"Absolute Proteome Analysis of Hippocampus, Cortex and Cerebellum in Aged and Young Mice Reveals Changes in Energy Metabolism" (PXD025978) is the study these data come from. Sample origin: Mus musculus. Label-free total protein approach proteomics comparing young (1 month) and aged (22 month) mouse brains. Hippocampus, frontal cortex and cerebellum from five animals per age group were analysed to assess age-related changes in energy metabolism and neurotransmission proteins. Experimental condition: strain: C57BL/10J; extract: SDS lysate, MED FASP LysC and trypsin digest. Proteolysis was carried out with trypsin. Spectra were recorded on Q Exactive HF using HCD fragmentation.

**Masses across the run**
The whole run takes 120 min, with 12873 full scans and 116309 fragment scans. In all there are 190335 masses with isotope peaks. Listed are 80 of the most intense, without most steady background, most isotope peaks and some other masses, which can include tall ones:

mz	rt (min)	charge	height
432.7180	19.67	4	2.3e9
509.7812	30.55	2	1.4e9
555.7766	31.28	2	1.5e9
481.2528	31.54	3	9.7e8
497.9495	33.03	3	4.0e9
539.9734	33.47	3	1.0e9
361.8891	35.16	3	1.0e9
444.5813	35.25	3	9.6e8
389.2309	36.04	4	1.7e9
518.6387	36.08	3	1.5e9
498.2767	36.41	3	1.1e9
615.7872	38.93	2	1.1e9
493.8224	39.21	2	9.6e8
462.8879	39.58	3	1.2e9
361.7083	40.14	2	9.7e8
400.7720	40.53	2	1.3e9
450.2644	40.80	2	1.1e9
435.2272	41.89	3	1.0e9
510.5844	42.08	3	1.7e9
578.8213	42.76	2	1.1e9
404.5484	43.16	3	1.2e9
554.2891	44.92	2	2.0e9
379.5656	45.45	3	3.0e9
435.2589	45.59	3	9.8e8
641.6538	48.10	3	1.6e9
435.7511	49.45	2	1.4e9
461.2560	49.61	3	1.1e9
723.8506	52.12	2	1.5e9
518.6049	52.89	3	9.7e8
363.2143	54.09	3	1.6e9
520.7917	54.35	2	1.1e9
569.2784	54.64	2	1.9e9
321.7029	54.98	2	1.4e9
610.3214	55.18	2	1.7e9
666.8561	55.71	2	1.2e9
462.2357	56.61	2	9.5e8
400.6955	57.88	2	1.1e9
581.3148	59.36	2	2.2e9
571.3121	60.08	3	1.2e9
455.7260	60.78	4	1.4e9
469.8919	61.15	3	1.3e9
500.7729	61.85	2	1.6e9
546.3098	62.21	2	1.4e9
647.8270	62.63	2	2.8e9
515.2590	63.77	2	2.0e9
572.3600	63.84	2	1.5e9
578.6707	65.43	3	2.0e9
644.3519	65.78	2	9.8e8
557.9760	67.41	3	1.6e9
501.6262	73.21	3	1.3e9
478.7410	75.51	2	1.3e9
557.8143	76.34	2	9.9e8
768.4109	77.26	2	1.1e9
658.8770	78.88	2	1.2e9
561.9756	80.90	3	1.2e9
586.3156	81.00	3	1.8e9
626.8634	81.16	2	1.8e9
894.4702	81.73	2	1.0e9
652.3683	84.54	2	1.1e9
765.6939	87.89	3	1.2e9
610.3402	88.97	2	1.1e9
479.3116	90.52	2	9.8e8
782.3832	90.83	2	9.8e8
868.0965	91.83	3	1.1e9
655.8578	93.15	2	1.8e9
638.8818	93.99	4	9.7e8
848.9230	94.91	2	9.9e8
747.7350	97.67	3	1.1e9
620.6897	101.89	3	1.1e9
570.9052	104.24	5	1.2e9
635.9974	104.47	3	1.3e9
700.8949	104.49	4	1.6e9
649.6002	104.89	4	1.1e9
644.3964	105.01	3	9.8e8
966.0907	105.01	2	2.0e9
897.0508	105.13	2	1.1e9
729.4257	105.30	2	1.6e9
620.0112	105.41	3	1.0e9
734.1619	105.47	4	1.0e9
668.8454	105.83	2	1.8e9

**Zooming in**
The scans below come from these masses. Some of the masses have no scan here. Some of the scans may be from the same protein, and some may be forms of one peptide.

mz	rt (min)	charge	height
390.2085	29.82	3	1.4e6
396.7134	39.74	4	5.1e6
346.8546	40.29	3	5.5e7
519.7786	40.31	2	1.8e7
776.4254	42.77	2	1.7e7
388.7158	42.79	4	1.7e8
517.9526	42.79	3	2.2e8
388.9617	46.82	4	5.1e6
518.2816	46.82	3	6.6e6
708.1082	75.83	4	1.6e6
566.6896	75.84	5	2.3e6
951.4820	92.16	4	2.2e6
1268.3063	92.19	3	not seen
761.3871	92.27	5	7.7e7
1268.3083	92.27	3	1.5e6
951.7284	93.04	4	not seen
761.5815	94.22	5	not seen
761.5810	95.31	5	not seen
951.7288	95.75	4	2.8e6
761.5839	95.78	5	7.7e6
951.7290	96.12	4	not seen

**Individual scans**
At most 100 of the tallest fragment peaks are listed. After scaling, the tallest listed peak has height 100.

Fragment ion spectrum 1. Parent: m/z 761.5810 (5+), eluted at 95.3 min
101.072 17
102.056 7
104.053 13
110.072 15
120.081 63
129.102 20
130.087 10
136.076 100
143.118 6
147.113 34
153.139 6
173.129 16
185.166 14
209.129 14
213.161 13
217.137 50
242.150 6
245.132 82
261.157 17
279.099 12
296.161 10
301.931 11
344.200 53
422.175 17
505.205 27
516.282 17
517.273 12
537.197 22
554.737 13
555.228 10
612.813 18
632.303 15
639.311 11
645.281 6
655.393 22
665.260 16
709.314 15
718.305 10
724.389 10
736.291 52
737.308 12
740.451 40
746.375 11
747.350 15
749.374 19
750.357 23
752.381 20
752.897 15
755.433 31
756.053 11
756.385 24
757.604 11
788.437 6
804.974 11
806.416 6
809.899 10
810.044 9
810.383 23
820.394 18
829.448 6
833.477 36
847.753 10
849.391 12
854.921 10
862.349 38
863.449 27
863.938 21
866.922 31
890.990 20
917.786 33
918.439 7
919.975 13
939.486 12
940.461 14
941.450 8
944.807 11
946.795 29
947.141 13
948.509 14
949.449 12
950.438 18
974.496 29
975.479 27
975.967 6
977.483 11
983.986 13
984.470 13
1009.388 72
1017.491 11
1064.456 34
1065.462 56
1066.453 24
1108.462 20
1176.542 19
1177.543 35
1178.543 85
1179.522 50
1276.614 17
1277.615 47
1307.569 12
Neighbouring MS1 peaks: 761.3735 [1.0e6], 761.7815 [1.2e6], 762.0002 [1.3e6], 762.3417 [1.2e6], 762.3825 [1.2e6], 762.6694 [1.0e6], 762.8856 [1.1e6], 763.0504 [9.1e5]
Suggested sequence: LRELFEADPERFN(deam)NFSLNLNTNHGHILVDYSK (confidence 55%)
Protein: Glucose-6-phosphate isomerase (Gpi, P06745), if the peptide is right
Interpreted peaks: Imm-Y = 136.076, Imm-F = 120.081, y1 = 147.113, b14^2 = 866.922, b8 = 974.496, b12^2 = 752.381, y1-18 = 129.102, y13^2 = 749.374, y9^2 = 516.282, Imm-H = 110.072, b15^2 = 940.461, y1-17 = 130.087, y6 = 724.389, b13^2 = 809.899, Imm-E = 102.056, b6 = 788.437

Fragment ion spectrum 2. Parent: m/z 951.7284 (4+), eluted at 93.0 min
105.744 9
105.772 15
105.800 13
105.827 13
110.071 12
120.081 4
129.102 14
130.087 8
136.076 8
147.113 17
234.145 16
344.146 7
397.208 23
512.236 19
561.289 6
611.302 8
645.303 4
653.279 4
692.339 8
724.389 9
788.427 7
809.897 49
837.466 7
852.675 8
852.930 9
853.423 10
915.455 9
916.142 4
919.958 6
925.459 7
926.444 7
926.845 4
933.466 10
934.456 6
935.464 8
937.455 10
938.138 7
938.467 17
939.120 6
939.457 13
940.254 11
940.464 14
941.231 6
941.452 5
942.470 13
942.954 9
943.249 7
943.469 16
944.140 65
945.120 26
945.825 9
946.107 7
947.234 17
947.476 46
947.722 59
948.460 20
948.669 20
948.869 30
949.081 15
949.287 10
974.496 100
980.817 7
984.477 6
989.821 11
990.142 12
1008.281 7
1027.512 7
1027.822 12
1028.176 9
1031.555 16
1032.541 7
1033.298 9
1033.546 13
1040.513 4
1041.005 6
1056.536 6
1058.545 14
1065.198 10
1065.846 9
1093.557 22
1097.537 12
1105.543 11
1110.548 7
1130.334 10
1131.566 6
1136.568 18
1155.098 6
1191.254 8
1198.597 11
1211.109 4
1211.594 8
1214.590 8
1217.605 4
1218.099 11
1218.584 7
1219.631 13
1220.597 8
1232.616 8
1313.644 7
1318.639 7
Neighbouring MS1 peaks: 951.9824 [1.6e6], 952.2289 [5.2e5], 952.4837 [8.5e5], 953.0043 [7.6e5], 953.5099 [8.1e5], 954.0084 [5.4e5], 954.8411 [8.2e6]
Suggested sequence: LRELFEADPERFN(deam)NFSLNLNTNHGHILVDYSK (confidence 98%)
Protein: Glucose-6-phosphate isomerase (Gpi, P06745)
Interpreted peaks: b8 = 974.496, b24^3 = 944.140, precursor-17^4 isotope = 947.722, b13^2 = 809.897, precursor-17^4 = 947.476, y3 = 397.208, y19^2 = 1093.557, y4 = 512.236, b29^3 = 1136.568, precursor-18^4 = 947.234, y1 = 147.113, y2 = 234.145, y9 = 1031.555, b15^2 = 940.464, y1-18 = 129.102, b18^2 = 1097.537, Imm-H = 110.071, b25^3 = 989.821, b27^3 = 1065.198, y6 = 724.389, y1-17 = 130.087, Imm-Y = 136.076, y5 = 611.302, b6 = 788.427, y7 = 837.466, b22^2 = 1318.639, b26^3 = 1027.512, Imm-F = 120.081, int. PERFN(deam) = 645.303, b17^2 = 1040.513, b20^2 = 1211.109

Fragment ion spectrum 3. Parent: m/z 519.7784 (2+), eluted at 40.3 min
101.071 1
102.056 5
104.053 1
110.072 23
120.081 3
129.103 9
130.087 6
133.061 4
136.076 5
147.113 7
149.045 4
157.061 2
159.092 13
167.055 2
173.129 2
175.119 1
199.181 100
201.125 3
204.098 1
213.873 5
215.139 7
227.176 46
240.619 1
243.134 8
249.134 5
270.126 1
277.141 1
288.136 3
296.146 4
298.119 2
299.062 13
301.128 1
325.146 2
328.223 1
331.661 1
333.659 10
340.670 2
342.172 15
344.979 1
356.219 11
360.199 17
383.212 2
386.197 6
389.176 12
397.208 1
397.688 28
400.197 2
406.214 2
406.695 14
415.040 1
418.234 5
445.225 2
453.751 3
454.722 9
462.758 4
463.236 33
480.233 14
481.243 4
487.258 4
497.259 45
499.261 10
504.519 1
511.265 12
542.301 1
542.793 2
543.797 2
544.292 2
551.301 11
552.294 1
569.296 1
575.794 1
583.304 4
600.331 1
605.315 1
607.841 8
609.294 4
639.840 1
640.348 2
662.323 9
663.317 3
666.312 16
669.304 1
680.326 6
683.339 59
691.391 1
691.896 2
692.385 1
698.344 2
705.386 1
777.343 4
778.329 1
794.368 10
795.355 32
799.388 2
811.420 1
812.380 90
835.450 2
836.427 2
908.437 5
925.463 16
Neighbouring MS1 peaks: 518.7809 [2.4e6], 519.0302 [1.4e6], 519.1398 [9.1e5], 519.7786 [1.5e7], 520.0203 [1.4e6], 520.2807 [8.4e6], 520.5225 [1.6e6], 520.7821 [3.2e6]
Suggested sequence: LLEWHRAN (confidence 99%)
Protein: Glucose-6-phosphate isomerase (Gpi, P06745)
Interpreted peaks: a2 = 199.181, y6 = 812.380, y5 = 683.339, b2 = 227.176, y4 = 497.259, y7^2 = 463.236, y6-17 = 795.355, y6-18^2 = 397.688, Imm-H = 110.072, y3 = 360.199, y5-17 = 666.312, y7 = 925.463, y5^2 = 342.172, y6^2 = 406.695, y4-17 = 480.233, Imm-W = 159.092, precursor-17^2 = 511.265, b3 = 356.219, y6-18 = 794.368, y5-17^2 = 333.659, y7-17^2 = 454.722, int. LE = 243.134, int. LE-28 = 215.139, b6^2 = 418.234, Imm-E = 102.056, y4^2 = 249.134, y7-17 = 908.437, int. EWHR = 609.294, y1 = 133.061, b7^2 = 453.751, b6 = 835.450, b4 = 542.301, y4-17^2 = 240.619, a3 = 328.223, y2 = 204.098

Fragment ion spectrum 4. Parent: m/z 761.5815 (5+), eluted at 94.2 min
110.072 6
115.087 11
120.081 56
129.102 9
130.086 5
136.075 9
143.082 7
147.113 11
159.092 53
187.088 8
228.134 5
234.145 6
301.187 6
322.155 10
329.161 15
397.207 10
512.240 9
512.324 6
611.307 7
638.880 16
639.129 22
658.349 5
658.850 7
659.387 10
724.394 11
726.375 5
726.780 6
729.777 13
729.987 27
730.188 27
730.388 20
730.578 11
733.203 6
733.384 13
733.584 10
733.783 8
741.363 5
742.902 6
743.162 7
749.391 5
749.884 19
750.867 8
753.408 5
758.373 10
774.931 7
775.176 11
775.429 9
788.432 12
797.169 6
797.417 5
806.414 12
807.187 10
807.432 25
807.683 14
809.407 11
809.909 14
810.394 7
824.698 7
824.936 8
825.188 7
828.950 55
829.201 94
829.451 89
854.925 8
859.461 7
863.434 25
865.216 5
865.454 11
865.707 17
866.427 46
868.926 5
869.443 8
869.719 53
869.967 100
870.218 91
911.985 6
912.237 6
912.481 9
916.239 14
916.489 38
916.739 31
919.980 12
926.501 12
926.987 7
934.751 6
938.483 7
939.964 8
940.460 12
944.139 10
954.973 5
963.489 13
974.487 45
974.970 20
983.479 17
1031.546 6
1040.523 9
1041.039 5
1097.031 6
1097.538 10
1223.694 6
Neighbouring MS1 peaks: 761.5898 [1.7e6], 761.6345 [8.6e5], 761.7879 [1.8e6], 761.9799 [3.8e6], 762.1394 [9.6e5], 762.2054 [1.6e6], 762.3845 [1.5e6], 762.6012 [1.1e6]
Suggested sequence: LRELFEADPERFNNFSLNLN(deam)TNHGHILVDYSK (confidence 35%); or LRELFEADPERFNNFSLNLNTN(deam)HGHILVDYSK (confidence 35%); or LRELFEADPERFNNFSLN(deam)LNTNHGHILVDYSK (confidence 20%)
The peaks do not settle the modification site.
Protein: Glucose-6-phosphate isomerase (Gpi, P06745)
Interpreted peaks under the best match: Imm-F = 120.081, b14^2 = 866.427, b8 = 974.487, y15^2 = 863.434, b16-17^2 = 974.970, b16^2 = 983.479, b13^2 isotope = 809.909, y17^2 = 963.489, b6 = 788.432, y14^2 = 806.414, b15^2 isotope = 940.460, y16^2 = 919.980, y6 = 724.394, y1 = 147.113, b13^2 = 809.407, y3 = 397.207, b18^2 isotope = 1097.538, b24^3 = 944.139, b5 = 659.387, y4 = 512.240, y1-18 = 129.102, Imm-Y = 136.075, b15^2 = 939.964, y15-17^2 = 854.925, y5 = 611.307, b7 = 859.461, b4 = 512.324, y9 = 1031.546, y2 = 234.145, b18^2 = 1097.031, Imm-H = 110.072, y13-17^2 = 741.363, y1-17 = 130.086, y17-17^2 = 954.973, y14-18^2 = 797.417

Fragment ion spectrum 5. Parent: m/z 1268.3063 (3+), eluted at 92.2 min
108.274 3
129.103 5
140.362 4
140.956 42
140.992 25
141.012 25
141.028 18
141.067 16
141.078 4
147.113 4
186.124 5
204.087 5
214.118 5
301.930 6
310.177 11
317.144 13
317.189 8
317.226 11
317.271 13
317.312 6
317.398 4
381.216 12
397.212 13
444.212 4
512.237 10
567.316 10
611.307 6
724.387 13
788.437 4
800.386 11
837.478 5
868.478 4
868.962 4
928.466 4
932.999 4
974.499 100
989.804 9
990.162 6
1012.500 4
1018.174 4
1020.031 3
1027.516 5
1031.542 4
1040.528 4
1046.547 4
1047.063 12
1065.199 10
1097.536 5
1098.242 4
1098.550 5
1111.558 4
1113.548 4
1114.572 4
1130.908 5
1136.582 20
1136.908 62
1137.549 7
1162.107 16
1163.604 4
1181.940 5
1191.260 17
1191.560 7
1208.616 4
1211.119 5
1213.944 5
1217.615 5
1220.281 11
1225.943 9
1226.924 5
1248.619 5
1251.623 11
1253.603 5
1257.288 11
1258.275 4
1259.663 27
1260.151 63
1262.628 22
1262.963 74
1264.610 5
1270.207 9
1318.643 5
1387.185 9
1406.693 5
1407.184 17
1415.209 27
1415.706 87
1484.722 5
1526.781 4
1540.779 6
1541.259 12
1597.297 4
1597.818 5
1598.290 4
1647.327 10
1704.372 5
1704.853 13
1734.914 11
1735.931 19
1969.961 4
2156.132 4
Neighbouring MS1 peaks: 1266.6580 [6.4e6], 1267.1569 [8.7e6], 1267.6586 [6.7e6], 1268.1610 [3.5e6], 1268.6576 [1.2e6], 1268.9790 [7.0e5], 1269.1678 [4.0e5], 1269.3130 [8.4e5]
Against scan 2, this peptide measures about 0.99 Da lighter. Shared peaks include that scan's b8, y1, y3, y4, y5, y6, y7 and y9.
Suggested sequence: LRELFEADPERFNNFSLNLNTNHGHILVDYSK (confidence 90%)
Protein: Glucose-6-phosphate isomerase (Gpi, P06745)
Interpreted peaks: b8 = 974.499, b24^2 isotope = 1415.706, precursor-17^3 isotope = 1262.963, b24^2 = 1415.209, precursor-17^3 = 1262.628, y3 = 397.212, y6 = 724.387, y4 = 512.237, y5 = 611.307, y18-18^2 = 1027.516, b24-17^2 = 1406.693, y7 = 837.478, y1-18 = 129.103, b6 = 788.437, y9 = 1031.542, y1 = 147.113

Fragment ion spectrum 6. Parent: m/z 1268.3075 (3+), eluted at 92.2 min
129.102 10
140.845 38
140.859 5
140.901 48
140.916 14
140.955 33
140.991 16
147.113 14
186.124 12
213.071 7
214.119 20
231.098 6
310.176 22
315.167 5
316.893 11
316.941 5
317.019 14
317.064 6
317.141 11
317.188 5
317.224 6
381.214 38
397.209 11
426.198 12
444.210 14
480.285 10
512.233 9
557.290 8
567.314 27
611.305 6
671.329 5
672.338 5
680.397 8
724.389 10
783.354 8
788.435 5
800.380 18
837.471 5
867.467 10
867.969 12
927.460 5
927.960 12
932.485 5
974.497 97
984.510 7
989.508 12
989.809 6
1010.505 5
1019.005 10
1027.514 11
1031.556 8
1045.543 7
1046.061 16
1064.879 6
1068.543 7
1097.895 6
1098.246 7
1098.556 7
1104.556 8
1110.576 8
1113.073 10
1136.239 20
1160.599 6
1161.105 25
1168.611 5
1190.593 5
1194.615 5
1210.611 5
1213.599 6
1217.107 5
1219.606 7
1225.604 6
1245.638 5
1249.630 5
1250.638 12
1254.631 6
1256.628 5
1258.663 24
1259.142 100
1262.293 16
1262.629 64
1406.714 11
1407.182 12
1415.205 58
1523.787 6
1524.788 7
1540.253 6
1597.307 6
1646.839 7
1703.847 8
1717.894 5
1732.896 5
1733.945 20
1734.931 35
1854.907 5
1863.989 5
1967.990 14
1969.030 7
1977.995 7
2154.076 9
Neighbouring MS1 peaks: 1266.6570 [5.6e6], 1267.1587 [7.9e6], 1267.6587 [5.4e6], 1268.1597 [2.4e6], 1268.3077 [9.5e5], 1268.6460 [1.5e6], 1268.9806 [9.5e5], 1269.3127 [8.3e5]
The same precursor as scan 5 and at about the same time. Recurring here: scan 5's b24^2, y1, y3, y4, y5, y6, y7 and y9.
Suggested sequence: LRELFEADPERFNNFSLNLNTNHGHILVDYSK (confidence 90%)
Protein: Glucose-6-phosphate isomerase (Gpi, P06745)
Interpreted peaks: b8 = 974.497, precursor-17^3 = 1262.629, b24^2 = 1415.205, precursor-18^3 = 1262.293, y1 = 147.113, y3 = 397.209, y24-17^2 = 1406.714, y18-18^2 = 1027.514, y6 = 724.389, y1-18 = 129.102, y4 = 512.233, b29^2 = 1703.847, y9 = 1031.556, y5 = 611.305, b26^2 = 1540.253, b6 = 788.435, b20^2 = 1210.611, int. SLN = 315.167, y10 = 1168.611, y7 = 837.471

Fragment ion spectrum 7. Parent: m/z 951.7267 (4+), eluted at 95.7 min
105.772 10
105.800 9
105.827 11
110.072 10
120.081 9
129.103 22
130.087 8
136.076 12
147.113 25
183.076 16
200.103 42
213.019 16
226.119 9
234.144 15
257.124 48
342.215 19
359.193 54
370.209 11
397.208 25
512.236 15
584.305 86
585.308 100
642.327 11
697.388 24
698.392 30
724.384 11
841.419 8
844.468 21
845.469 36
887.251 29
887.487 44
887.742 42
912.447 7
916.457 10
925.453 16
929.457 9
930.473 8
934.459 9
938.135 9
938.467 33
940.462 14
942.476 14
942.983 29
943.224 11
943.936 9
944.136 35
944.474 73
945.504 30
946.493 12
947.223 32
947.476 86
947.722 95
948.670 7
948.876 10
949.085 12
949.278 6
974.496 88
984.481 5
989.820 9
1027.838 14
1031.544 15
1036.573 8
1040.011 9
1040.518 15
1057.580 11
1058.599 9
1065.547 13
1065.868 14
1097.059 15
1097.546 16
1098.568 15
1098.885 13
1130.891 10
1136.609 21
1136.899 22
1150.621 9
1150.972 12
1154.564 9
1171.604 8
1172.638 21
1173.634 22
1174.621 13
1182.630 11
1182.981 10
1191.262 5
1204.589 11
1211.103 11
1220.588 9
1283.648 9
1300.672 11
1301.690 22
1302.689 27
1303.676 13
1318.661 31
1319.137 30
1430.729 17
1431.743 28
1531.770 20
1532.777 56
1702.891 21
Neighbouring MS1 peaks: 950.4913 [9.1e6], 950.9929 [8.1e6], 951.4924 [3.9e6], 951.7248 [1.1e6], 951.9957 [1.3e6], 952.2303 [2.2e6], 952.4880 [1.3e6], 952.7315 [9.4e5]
Suggested sequence: LRELFEADPERFN(deam)NFSLNLNTNHGHILVDYSK (confidence 40%); or LRELFEADPERFNN(deam)FSLNLNTNHGHILVDYSK (confidence 35%)
The peaks do not settle the modification site.
Protein: Glucose-6-phosphate isomerase (Gpi, P06745), if the peptide is right
Interpreted peaks under the best match: precursor-17^4 isotope = 947.722, b8 = 974.496, precursor-17^4 = 947.476, b24^3 isotope = 944.474, b24^3 = 944.136, precursor-18^4 = 947.223, b22^2 = 1318.661, y1 = 147.113, y3 = 397.208, y1-18 = 129.103, b26-18^2 = 1531.770, b18^2 = 1097.546, b17^2 = 1040.518, y4 = 512.236, y9 = 1031.544, y2 = 234.144, b15^2 = 940.462, Imm-Y = 136.076, b20^2 = 1211.103, y17^3 = 642.327, y6 = 724.384, Imm-H = 110.072, b25^3 = 989.820, y10-18 = 1150.621, Imm-F = 120.081, y1-17 = 130.087, b21^3 = 841.419

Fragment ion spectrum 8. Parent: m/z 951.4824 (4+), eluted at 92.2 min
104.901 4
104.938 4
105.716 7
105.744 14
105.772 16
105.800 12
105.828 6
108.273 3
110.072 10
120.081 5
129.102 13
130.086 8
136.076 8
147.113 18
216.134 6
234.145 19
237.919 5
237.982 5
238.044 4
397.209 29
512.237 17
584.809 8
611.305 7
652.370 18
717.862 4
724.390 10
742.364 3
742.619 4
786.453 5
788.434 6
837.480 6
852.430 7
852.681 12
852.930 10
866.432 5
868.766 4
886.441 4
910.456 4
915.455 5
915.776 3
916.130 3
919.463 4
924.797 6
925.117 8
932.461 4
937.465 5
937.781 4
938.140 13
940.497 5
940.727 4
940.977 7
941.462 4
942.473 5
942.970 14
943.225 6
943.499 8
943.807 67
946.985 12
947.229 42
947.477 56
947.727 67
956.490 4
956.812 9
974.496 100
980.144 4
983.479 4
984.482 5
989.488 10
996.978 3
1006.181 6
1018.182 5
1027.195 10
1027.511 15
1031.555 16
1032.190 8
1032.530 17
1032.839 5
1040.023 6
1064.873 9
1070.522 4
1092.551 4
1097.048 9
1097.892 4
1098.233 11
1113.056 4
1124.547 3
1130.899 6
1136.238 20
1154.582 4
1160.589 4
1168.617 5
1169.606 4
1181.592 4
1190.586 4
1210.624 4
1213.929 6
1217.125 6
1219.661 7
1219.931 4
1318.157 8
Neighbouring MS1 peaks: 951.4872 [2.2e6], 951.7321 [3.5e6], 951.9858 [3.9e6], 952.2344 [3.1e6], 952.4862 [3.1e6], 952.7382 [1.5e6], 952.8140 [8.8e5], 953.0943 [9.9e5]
Same neutral mass as scan 6, in a different charge state and at about the same time. Shared peaks include that scan's y1, y3, y4, y5, y6, y7, y9 and y10.
Suggested sequence: LRELFEADPERFNNFSLNLNTNHGHILVDYSK (confidence 99%)
Protein: Glucose-6-phosphate isomerase (Gpi, P06745)
Interpreted peaks: b8 = 974.496, b24^3 = 943.807, precursor-17^4 2nd isotope = 947.727, precursor-17^4 isotope = 947.477, precursor-17^4 = 947.229, y3 = 397.209, b29^3 = 1136.238, y2 = 234.145, y1 = 147.113, y4 = 512.237, y9 = 1031.555, y1-18 = 129.102, precursor-18^4 = 946.985, b28^3 isotope = 1098.233, Imm-H = 110.072, y6 = 724.390, b25^3 = 989.488, b18^2 = 1097.048, b27^3 = 1064.873, y10^2 = 584.809, b22^2 = 1318.157, Imm-Y = 136.076, y1-17 = 130.086, y5 = 611.305, b23^3 = 924.797, y7 = 837.480, b6 = 788.434, y2-18 = 216.134, b17^2 = 1040.023, b14^2 = 866.432, Imm-F = 120.081, y10 = 1168.617, b8-18 = 956.490, b20^2 = 1210.624, b28^3 = 1097.892, b16^2 = 983.479, b30^3 = 1190.586

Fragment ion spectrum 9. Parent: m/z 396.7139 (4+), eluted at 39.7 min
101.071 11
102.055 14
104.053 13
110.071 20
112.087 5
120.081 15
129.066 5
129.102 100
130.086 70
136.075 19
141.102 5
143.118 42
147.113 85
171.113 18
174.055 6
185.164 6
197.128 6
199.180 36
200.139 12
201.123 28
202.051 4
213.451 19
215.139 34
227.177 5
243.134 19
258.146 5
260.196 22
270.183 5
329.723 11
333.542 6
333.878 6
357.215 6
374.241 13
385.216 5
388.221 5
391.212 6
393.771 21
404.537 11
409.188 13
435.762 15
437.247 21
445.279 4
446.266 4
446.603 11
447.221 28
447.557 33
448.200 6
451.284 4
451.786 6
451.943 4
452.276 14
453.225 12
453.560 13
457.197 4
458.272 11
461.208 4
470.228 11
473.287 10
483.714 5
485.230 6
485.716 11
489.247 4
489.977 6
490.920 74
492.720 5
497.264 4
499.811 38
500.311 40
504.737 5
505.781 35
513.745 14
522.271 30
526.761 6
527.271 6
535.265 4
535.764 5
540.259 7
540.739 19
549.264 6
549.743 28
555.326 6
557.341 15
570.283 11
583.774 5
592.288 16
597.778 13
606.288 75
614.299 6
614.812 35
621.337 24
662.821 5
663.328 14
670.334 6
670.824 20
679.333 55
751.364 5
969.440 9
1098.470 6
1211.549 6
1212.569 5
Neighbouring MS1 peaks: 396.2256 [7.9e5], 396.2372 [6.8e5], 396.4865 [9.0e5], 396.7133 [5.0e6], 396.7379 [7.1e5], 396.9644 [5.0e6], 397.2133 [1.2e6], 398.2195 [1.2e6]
Compared with scan 3, the neutral mass is about 545.28 Da heavier. Shared peaks include that scan's b2. Shifted by that mass, divided by the ion's charge: scan 3's y5^2 to 614.812 (y10^2 here), y6^2 to 679.333 (y11^2 here).
Suggested sequence: LLEW(diox)HRANSANLK (confidence 90%)
Protein: Glucose-6-phosphate isomerase (Gpi, P06745)
Interpreted peaks: y1-18 = 129.102, y1 = 147.113, y12^3 = 490.920, y1-17 = 130.086, y11^2 = 679.333, a2 = 199.180, y9^2 = 505.781, y10^2 = 614.812, y2 = 260.196, y8^2 = 437.247, Imm-H = 110.071, y11-17^2 = 670.824, Imm-E = 102.055, y3 = 374.241, y11^3 isotope = 453.560, y11^3 = 453.225, b9^2 = 570.283, y3-17 = 357.215, y11-18^2 = 670.334, b8^2 = 526.761, Imm-R-17 = 112.087, b2 = 227.177, y5-17^2 = 258.146, b11^2 = 662.821, y4 = 445.279, y9-17^2 = 497.264

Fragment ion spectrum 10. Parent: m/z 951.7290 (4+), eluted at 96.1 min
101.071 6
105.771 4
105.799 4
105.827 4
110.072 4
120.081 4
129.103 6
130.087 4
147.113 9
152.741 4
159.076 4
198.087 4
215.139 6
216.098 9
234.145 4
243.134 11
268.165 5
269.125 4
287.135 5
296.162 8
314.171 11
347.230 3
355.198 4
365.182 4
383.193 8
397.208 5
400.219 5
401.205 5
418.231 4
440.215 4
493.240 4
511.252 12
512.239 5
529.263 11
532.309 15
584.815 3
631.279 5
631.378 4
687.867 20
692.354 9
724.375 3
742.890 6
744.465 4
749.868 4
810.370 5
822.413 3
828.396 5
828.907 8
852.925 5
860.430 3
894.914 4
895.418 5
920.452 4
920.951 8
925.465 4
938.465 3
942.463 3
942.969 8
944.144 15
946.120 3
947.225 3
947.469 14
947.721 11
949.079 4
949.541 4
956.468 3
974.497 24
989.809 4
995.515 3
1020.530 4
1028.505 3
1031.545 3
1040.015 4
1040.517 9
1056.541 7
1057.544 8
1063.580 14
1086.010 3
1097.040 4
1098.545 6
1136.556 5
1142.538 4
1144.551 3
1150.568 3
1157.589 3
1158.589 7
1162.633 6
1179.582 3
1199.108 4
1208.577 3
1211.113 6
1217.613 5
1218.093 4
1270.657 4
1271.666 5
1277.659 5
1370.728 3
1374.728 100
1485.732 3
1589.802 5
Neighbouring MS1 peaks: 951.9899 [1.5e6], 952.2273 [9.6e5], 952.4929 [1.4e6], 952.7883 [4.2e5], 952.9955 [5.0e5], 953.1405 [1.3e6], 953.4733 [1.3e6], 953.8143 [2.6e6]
Same precursor as scan 2, but 3 min later. A modification may sit on another residue here, which would move the fragments between the two sites. Recurring here: that scan's b25^3, b29^3, y1, y2, y3, y4, y6 and y9.
Suggested sequence: LRELFEADPERFNNFSLNLN(deam)TNHGHILVDYSK (confidence 75%); or LRELFEADPERFNNFSLNLNTNHGHILVDYSK at M+1 (confidence 10%)
The extra dalton could be deamidation or an isotope peak.
Protein: Glucose-6-phosphate isomerase (Gpi, P06745)
Interpreted peaks under the best match: b8 = 974.497, y24^3 = 944.144, precursor-17^4 = 947.469, precursor-17^4 isotope = 947.721, y1 = 147.113, b17^2 isotope = 1040.517, y12^2 = 692.354, b20^2 = 1211.113, y1-18 = 129.103, b29^3 = 1136.556, y4 = 512.239, y3 = 397.208, y2 = 234.145, b17^2 = 1040.015, b18^2 = 1097.040, Imm-F = 120.081, y20-17^2 = 1142.538, b25^3 = 989.809, y1-17 = 130.087, y13^2 = 749.868, Imm-H = 110.072, y9 = 1031.545, b12-18 = 1485.732, y18-17^2 = 1028.505, b8-18 = 956.468, y6 = 724.375, precursor-18^4 = 947.225, y10^2 = 584.815

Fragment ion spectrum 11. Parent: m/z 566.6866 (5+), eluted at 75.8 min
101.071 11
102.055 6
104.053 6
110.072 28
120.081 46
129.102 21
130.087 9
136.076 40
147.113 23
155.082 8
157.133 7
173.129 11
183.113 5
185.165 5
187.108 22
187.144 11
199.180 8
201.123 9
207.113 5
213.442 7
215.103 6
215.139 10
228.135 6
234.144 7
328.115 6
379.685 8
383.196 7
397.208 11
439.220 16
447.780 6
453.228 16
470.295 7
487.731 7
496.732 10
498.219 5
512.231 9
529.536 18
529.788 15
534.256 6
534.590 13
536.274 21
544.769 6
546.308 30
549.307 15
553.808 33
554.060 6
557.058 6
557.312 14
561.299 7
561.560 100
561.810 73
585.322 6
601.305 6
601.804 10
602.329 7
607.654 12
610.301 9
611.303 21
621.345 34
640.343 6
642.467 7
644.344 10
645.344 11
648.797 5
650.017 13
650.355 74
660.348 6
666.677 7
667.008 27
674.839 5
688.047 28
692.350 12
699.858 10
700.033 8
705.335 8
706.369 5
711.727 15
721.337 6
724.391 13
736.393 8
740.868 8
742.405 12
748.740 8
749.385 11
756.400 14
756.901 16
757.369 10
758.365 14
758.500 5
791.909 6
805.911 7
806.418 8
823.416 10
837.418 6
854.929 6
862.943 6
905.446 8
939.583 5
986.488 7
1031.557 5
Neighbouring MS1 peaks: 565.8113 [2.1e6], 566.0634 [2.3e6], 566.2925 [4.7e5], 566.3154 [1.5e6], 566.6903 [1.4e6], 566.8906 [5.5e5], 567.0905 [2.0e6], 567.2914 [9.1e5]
Relative to scan 5, this peptide measures about 973.50 Da lighter. Recurring here: that scan's y1, y3, y4, y5, y6 and y9.
Suggested sequence: PERFNNFSLNLNTNHGHILVDYSK (confidence 99%)
Protein: Glucose-6-phosphate isomerase (Gpi, P06745)
Interpreted peaks: Imm-F = 120.081, Imm-Y = 136.076, Imm-H = 110.072, y1 = 147.113, y5 = 611.303, y1-18 = 129.102, b6 = 758.365, y6 = 724.391, y12^2 = 692.350, y3 = 397.208, y13^2 = 749.385, b8^2 = 496.732, y4 = 512.231, b10^2 = 610.301, y1-17 = 130.087, b6^2 = 379.685, y14^2 isotope = 806.418, y13-17^2 = 740.868, y2 = 234.144, b8-18^2 = 487.731, y14^2 = 805.911, b3 = 383.196, Imm-E = 102.055, y15^2 = 862.943, b9-17^2 = 544.769, y6-18 = 706.369, y9 = 1031.557

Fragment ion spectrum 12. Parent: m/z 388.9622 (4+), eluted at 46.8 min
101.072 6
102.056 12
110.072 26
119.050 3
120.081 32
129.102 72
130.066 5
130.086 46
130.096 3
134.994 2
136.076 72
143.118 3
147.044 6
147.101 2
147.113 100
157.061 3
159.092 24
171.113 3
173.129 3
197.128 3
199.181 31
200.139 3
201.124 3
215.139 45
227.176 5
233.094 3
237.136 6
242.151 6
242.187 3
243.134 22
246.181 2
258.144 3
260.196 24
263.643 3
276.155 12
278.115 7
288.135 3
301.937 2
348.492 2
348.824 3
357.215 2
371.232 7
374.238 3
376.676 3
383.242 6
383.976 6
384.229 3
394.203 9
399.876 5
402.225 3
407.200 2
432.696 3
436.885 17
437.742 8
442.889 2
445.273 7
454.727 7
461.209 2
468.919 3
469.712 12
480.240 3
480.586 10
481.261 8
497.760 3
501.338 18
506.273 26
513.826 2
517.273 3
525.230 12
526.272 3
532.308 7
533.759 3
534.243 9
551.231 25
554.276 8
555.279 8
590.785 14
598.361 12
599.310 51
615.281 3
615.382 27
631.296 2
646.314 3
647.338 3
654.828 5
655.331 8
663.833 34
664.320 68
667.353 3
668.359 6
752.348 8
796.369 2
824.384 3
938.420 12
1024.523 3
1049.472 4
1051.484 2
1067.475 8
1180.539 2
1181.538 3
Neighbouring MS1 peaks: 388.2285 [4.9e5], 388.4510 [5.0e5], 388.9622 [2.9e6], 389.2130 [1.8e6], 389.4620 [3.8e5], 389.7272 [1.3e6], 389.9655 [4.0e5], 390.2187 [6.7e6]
Compared with scan 9, the neutral mass is about 31.01 Da lighter. Shared peaks include that scan's b2, y1, y2, y3 and y4. Shifted by that mass, divided by the ion's charge: scan 9's y10^2 to 599.310, y11^2 to 663.833, y11^3 to 442.889, y12^3 to 480.586.
Suggested sequence: LLEWHRAN(deam)SANLK (confidence 98%)
Protein: Glucose-6-phosphate isomerase (Gpi, P06745)
Interpreted peaks: y1 = 147.113, y1-18 = 129.102, y10^2 = 599.310, y1-17 = 130.086, y11^2 = 663.833, a2 = 199.181, y9^2 = 506.273, Imm-H = 110.072, Imm-W = 159.092, y2 = 260.196, Imm-E = 102.056, y12^3 = 480.586, y8^2 = 437.742, y11-17^2 = 655.331, y4 = 445.273, y5 = 532.308, y11-18^2 = 654.828, b2 = 227.176, y10^3 = 399.876, y3 = 374.238, y2-18 = 242.187, y9-17^2 = 497.760, y5-17^2 = 258.144, y6 = 647.338, y3-17 = 357.215, y11^3 = 442.889

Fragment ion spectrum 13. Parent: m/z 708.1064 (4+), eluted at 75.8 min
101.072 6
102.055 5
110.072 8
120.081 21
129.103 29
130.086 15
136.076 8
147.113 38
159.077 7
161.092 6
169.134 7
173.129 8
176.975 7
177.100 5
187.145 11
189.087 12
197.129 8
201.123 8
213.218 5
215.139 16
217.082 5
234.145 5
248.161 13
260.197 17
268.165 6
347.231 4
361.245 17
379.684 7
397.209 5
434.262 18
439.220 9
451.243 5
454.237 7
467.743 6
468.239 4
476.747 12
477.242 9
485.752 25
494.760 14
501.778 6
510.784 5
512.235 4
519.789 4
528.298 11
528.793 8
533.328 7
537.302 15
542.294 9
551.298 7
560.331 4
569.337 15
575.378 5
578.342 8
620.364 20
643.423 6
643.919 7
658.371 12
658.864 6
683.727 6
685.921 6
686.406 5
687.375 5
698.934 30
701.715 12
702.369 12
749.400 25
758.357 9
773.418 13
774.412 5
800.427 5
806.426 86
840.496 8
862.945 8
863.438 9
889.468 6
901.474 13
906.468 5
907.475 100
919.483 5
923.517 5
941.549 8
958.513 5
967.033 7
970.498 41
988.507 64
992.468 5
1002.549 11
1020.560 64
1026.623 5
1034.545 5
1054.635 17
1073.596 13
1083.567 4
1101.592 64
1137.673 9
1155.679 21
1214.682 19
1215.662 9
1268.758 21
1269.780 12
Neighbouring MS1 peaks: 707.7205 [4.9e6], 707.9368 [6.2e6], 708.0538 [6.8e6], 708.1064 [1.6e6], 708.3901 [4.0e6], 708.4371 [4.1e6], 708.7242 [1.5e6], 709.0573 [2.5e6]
Same neutral mass as scan 11, at another charge and at about the same time. Recurring here: that scan's b6, b6^2, y1, y2, y3, y4 and y15^2.
Suggested sequence: PERFNNFSLNLNTNHGHILVDYSK (confidence 90%)
Protein: Glucose-6-phosphate isomerase (Gpi, P06745)
Interpreted peaks: y1 = 147.113, y1-18 = 129.103, Imm-F = 120.081, y1-17 = 130.086, b6 = 758.357, y15^2 = 862.945, Imm-H = 110.072, Imm-Y = 136.076, b6^2 = 379.684, b8 = 992.468, y2 = 234.145, y16^2 = 919.483, Imm-E = 102.055, y3 = 397.209, y4 = 512.235

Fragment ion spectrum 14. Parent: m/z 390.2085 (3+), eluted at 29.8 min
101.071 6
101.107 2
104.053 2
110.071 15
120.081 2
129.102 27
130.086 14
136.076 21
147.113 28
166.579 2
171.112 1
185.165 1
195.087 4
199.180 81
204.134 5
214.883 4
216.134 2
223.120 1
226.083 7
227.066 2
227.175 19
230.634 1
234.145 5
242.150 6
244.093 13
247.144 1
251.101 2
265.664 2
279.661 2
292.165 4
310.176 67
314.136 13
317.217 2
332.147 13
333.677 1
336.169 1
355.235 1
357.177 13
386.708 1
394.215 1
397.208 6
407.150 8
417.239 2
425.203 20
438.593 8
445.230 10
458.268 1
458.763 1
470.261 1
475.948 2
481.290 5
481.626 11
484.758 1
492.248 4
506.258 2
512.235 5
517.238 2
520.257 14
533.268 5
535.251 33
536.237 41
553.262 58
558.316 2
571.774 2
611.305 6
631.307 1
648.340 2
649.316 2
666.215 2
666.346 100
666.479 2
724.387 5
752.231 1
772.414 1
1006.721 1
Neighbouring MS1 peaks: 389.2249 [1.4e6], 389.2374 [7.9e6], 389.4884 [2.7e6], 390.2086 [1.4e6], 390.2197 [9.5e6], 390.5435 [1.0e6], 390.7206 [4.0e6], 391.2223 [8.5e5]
Relative to scan 13, this peptide measures about 1660.79 Da lighter. Recurring here: that scan's y1, y2, y3 and y4.
Suggested sequence: HGHILVDYSK (confidence 99%)
Protein: Glucose-6-phosphate isomerase (Gpi, P06745)
Interpreted peaks: y1 = 147.113, y1-18 = 129.102, Imm-Y = 136.076, Imm-H = 110.071, y1-17 = 130.086, b3 = 332.147, b3-18 = 314.136, b4 = 445.230, y5 = 611.305, y3 = 397.208, y2 = 234.145, y4 = 512.235, y6 = 724.387, b2 = 195.087, b5 = 558.316, a4 = 417.239, b3^2 = 166.579, Imm-K = 101.107, y2-18 = 216.134, b5^2 = 279.661, b4^2 = 223.120, b7^2 = 386.708, b7 = 772.414

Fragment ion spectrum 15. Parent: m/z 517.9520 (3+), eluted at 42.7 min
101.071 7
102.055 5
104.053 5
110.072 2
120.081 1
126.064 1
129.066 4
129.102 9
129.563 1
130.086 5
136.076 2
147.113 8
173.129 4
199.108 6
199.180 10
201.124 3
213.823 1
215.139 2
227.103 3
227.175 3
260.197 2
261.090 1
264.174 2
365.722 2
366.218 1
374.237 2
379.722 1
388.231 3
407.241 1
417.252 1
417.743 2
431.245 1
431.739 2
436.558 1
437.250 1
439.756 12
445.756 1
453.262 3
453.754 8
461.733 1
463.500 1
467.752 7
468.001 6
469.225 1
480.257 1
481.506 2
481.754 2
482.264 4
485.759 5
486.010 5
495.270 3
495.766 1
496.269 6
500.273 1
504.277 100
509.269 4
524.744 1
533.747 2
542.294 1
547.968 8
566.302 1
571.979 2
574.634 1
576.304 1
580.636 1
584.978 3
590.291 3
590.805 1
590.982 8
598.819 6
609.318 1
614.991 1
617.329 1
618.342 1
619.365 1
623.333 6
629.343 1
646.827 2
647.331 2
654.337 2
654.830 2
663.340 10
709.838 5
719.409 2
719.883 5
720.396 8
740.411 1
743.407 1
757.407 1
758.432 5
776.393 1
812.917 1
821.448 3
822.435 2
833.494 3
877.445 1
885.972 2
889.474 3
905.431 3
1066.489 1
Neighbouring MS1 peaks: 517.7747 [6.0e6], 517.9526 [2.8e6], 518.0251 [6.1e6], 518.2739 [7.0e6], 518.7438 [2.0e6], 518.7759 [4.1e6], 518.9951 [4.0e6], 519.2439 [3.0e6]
Compared with scan 12, the neutral mass is about 0.99 Da lighter. Recurring here: that scan's b2, y1, y2 and y3. Moved by the same mass, divided by the ion's charge: that scan's y8^2 to 437.250, y10^2 to 598.819, y11^2 to 663.340, y12^3 to 480.257.
Suggested sequence: LLEWHRANSANLK (confidence 99%)
Protein: Glucose-6-phosphate isomerase (Gpi, P06745)
Interpreted peaks: y11^2 = 663.340, a2 = 199.180, y1-18 = 129.102, b7^2 = 453.754, y1 = 147.113, y10^2 = 598.819, y12^2 = 719.883, y1-17 = 130.086, Imm-E = 102.055, b2 = 227.175, b7-17 = 889.474, y11-17^2 = 654.830, Imm-H = 110.072, y2 = 260.197, b11^2 isotope = 647.331, y11-18^2 = 654.337, b11^2 = 646.827, y3 = 374.237, y12^3 = 480.257, b4 = 542.294, y8^2 = 437.250

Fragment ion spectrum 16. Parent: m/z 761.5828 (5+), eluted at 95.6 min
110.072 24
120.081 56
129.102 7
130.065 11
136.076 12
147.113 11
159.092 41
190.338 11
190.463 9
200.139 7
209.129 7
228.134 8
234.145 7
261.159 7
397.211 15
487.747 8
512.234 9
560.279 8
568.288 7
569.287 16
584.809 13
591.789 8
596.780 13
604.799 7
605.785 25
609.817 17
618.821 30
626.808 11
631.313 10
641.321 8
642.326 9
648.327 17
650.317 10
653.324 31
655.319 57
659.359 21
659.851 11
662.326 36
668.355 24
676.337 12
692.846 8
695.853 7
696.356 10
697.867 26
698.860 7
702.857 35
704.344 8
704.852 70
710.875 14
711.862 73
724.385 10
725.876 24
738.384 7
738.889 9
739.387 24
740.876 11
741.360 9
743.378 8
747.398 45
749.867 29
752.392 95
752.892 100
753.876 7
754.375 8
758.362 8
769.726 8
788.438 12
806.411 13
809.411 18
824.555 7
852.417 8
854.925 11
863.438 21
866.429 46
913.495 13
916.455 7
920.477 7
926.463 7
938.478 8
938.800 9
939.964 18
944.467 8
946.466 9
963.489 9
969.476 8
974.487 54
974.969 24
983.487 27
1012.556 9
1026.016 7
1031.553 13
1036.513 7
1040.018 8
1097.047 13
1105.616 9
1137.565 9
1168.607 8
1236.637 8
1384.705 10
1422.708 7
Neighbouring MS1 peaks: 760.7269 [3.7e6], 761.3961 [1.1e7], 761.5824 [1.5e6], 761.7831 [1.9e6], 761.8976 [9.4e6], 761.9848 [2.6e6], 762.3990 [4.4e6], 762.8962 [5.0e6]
Same neutral mass as scan 2, in a different charge state, but 3 min later. A modification may sit on another residue here, which would move the fragments between the two sites. Shared peaks include scan 2's b6, b8, y1, y2, y3, y4, y6 and y9.
Suggested sequence: LRELFEADPERFNNFSLNLNTN(deam)HGHILVDYSK (confidence 90%); or LRELFEADPERFNNFSLNLN(deam)TNHGHILVDYSK (confidence 5%)
The peaks do not settle the modification site.
Protein: Glucose-6-phosphate isomerase (Gpi, P06745)
Interpreted peaks under the best match: b12^2 isotope = 752.892, b12^2 = 752.392, Imm-F = 120.081, b8 = 974.487, b14^2 = 866.429, y13^2 = 749.867, b16^2 = 983.487, Imm-H = 110.072, b16-17^2 = 974.969, y15^2 = 863.438, b13^2 = 809.411, b15^2 = 939.964, y3 = 397.211, b18^2 = 1097.047, y10^2 = 584.809, y14^2 = 806.411, y9 = 1031.553, b6 = 788.438, Imm-Y = 136.076, y13-18^2 = 740.876, y1 = 147.113, y15-17^2 = 854.925, y12 = 1384.705, y6 = 724.385, y13-17^2 = 741.360, y11^2 = 642.326, y4 = 512.234, y17^2 = 963.489, b10-18^2 = 591.789, int. PERFNN = 758.362, b17^2 = 1040.018, b12-18^2 = 743.378, y12^2 = 692.846, y10 = 1168.607, b8^2 = 487.747, y2 = 234.145, y1-18 = 129.102

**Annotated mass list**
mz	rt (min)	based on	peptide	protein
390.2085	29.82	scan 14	HGHILVDYSK	Gpi
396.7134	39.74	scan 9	LLEW(diox)HRANSANLK	Gpi
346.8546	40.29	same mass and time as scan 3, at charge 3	LLEWHRAN	Gpi
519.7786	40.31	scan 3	LLEWHRAN	Gpi
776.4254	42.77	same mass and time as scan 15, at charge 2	LLEWHRANSANLK	Gpi
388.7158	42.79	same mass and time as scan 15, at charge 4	LLEWHRANSANLK	Gpi
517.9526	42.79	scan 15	LLEWHRANSANLK	Gpi
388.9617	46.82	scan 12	LLEWHRAN(deam)SANLK	Gpi
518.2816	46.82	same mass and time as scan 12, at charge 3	LLEWHRAN(deam)SANLK	Gpi
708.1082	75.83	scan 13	PERFNNFSLNLNTNHGHILVDYSK	Gpi
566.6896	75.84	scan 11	PERFNNFSLNLNTNHGHILVDYSK	Gpi
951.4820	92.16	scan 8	LRELFEADPERFNNFSLNLNTNHGHILVDYSK	Gpi
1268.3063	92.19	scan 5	LRELFEADPERFNNFSLNLNTNHGHILVDYSK	Gpi
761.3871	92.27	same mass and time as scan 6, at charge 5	LRELFEADPERFNNFSLNLNTNHGHILVDYSK	Gpi
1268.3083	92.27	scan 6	LRELFEADPERFNNFSLNLNTNHGHILVDYSK	Gpi
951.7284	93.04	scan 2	LRELFEADPERFN(deam)NFSLNLNTNHGHILVDYSK	Gpi
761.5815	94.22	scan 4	LRELFEADPERFNNFSLNLN(deam)TNHGHILVDYSK (site uncertain)	Gpi
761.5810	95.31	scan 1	LRELFEADPERFN(deam)NFSLNLNTNHGHILVDYSK (uncertain)	Gpi, if the peptide is right
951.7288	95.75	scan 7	LRELFEADPERFN(deam)NFSLNLNTNHGHILVDYSK (only a guess)	Gpi, if the peptide is right
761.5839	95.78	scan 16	LRELFEADPERFNNFSLNLNTN(deam)HGHILVDYSK (site uncertain)	Gpi
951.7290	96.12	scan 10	LRELFEADPERFNNFSLNLN(deam)TNHGHILVDYSK (uncertain)	Gpi

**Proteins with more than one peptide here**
- Scans 2, 3, 4, 5, 6, 8, 9, 10, 11, 12, 13, 14, 15 and 16: 5 peptides of Glucose-6-phosphate isomerase (Gpi, P06745). These scans cover residues 13-57 of its 558 residues. Scans 1 and 7 may belong here too.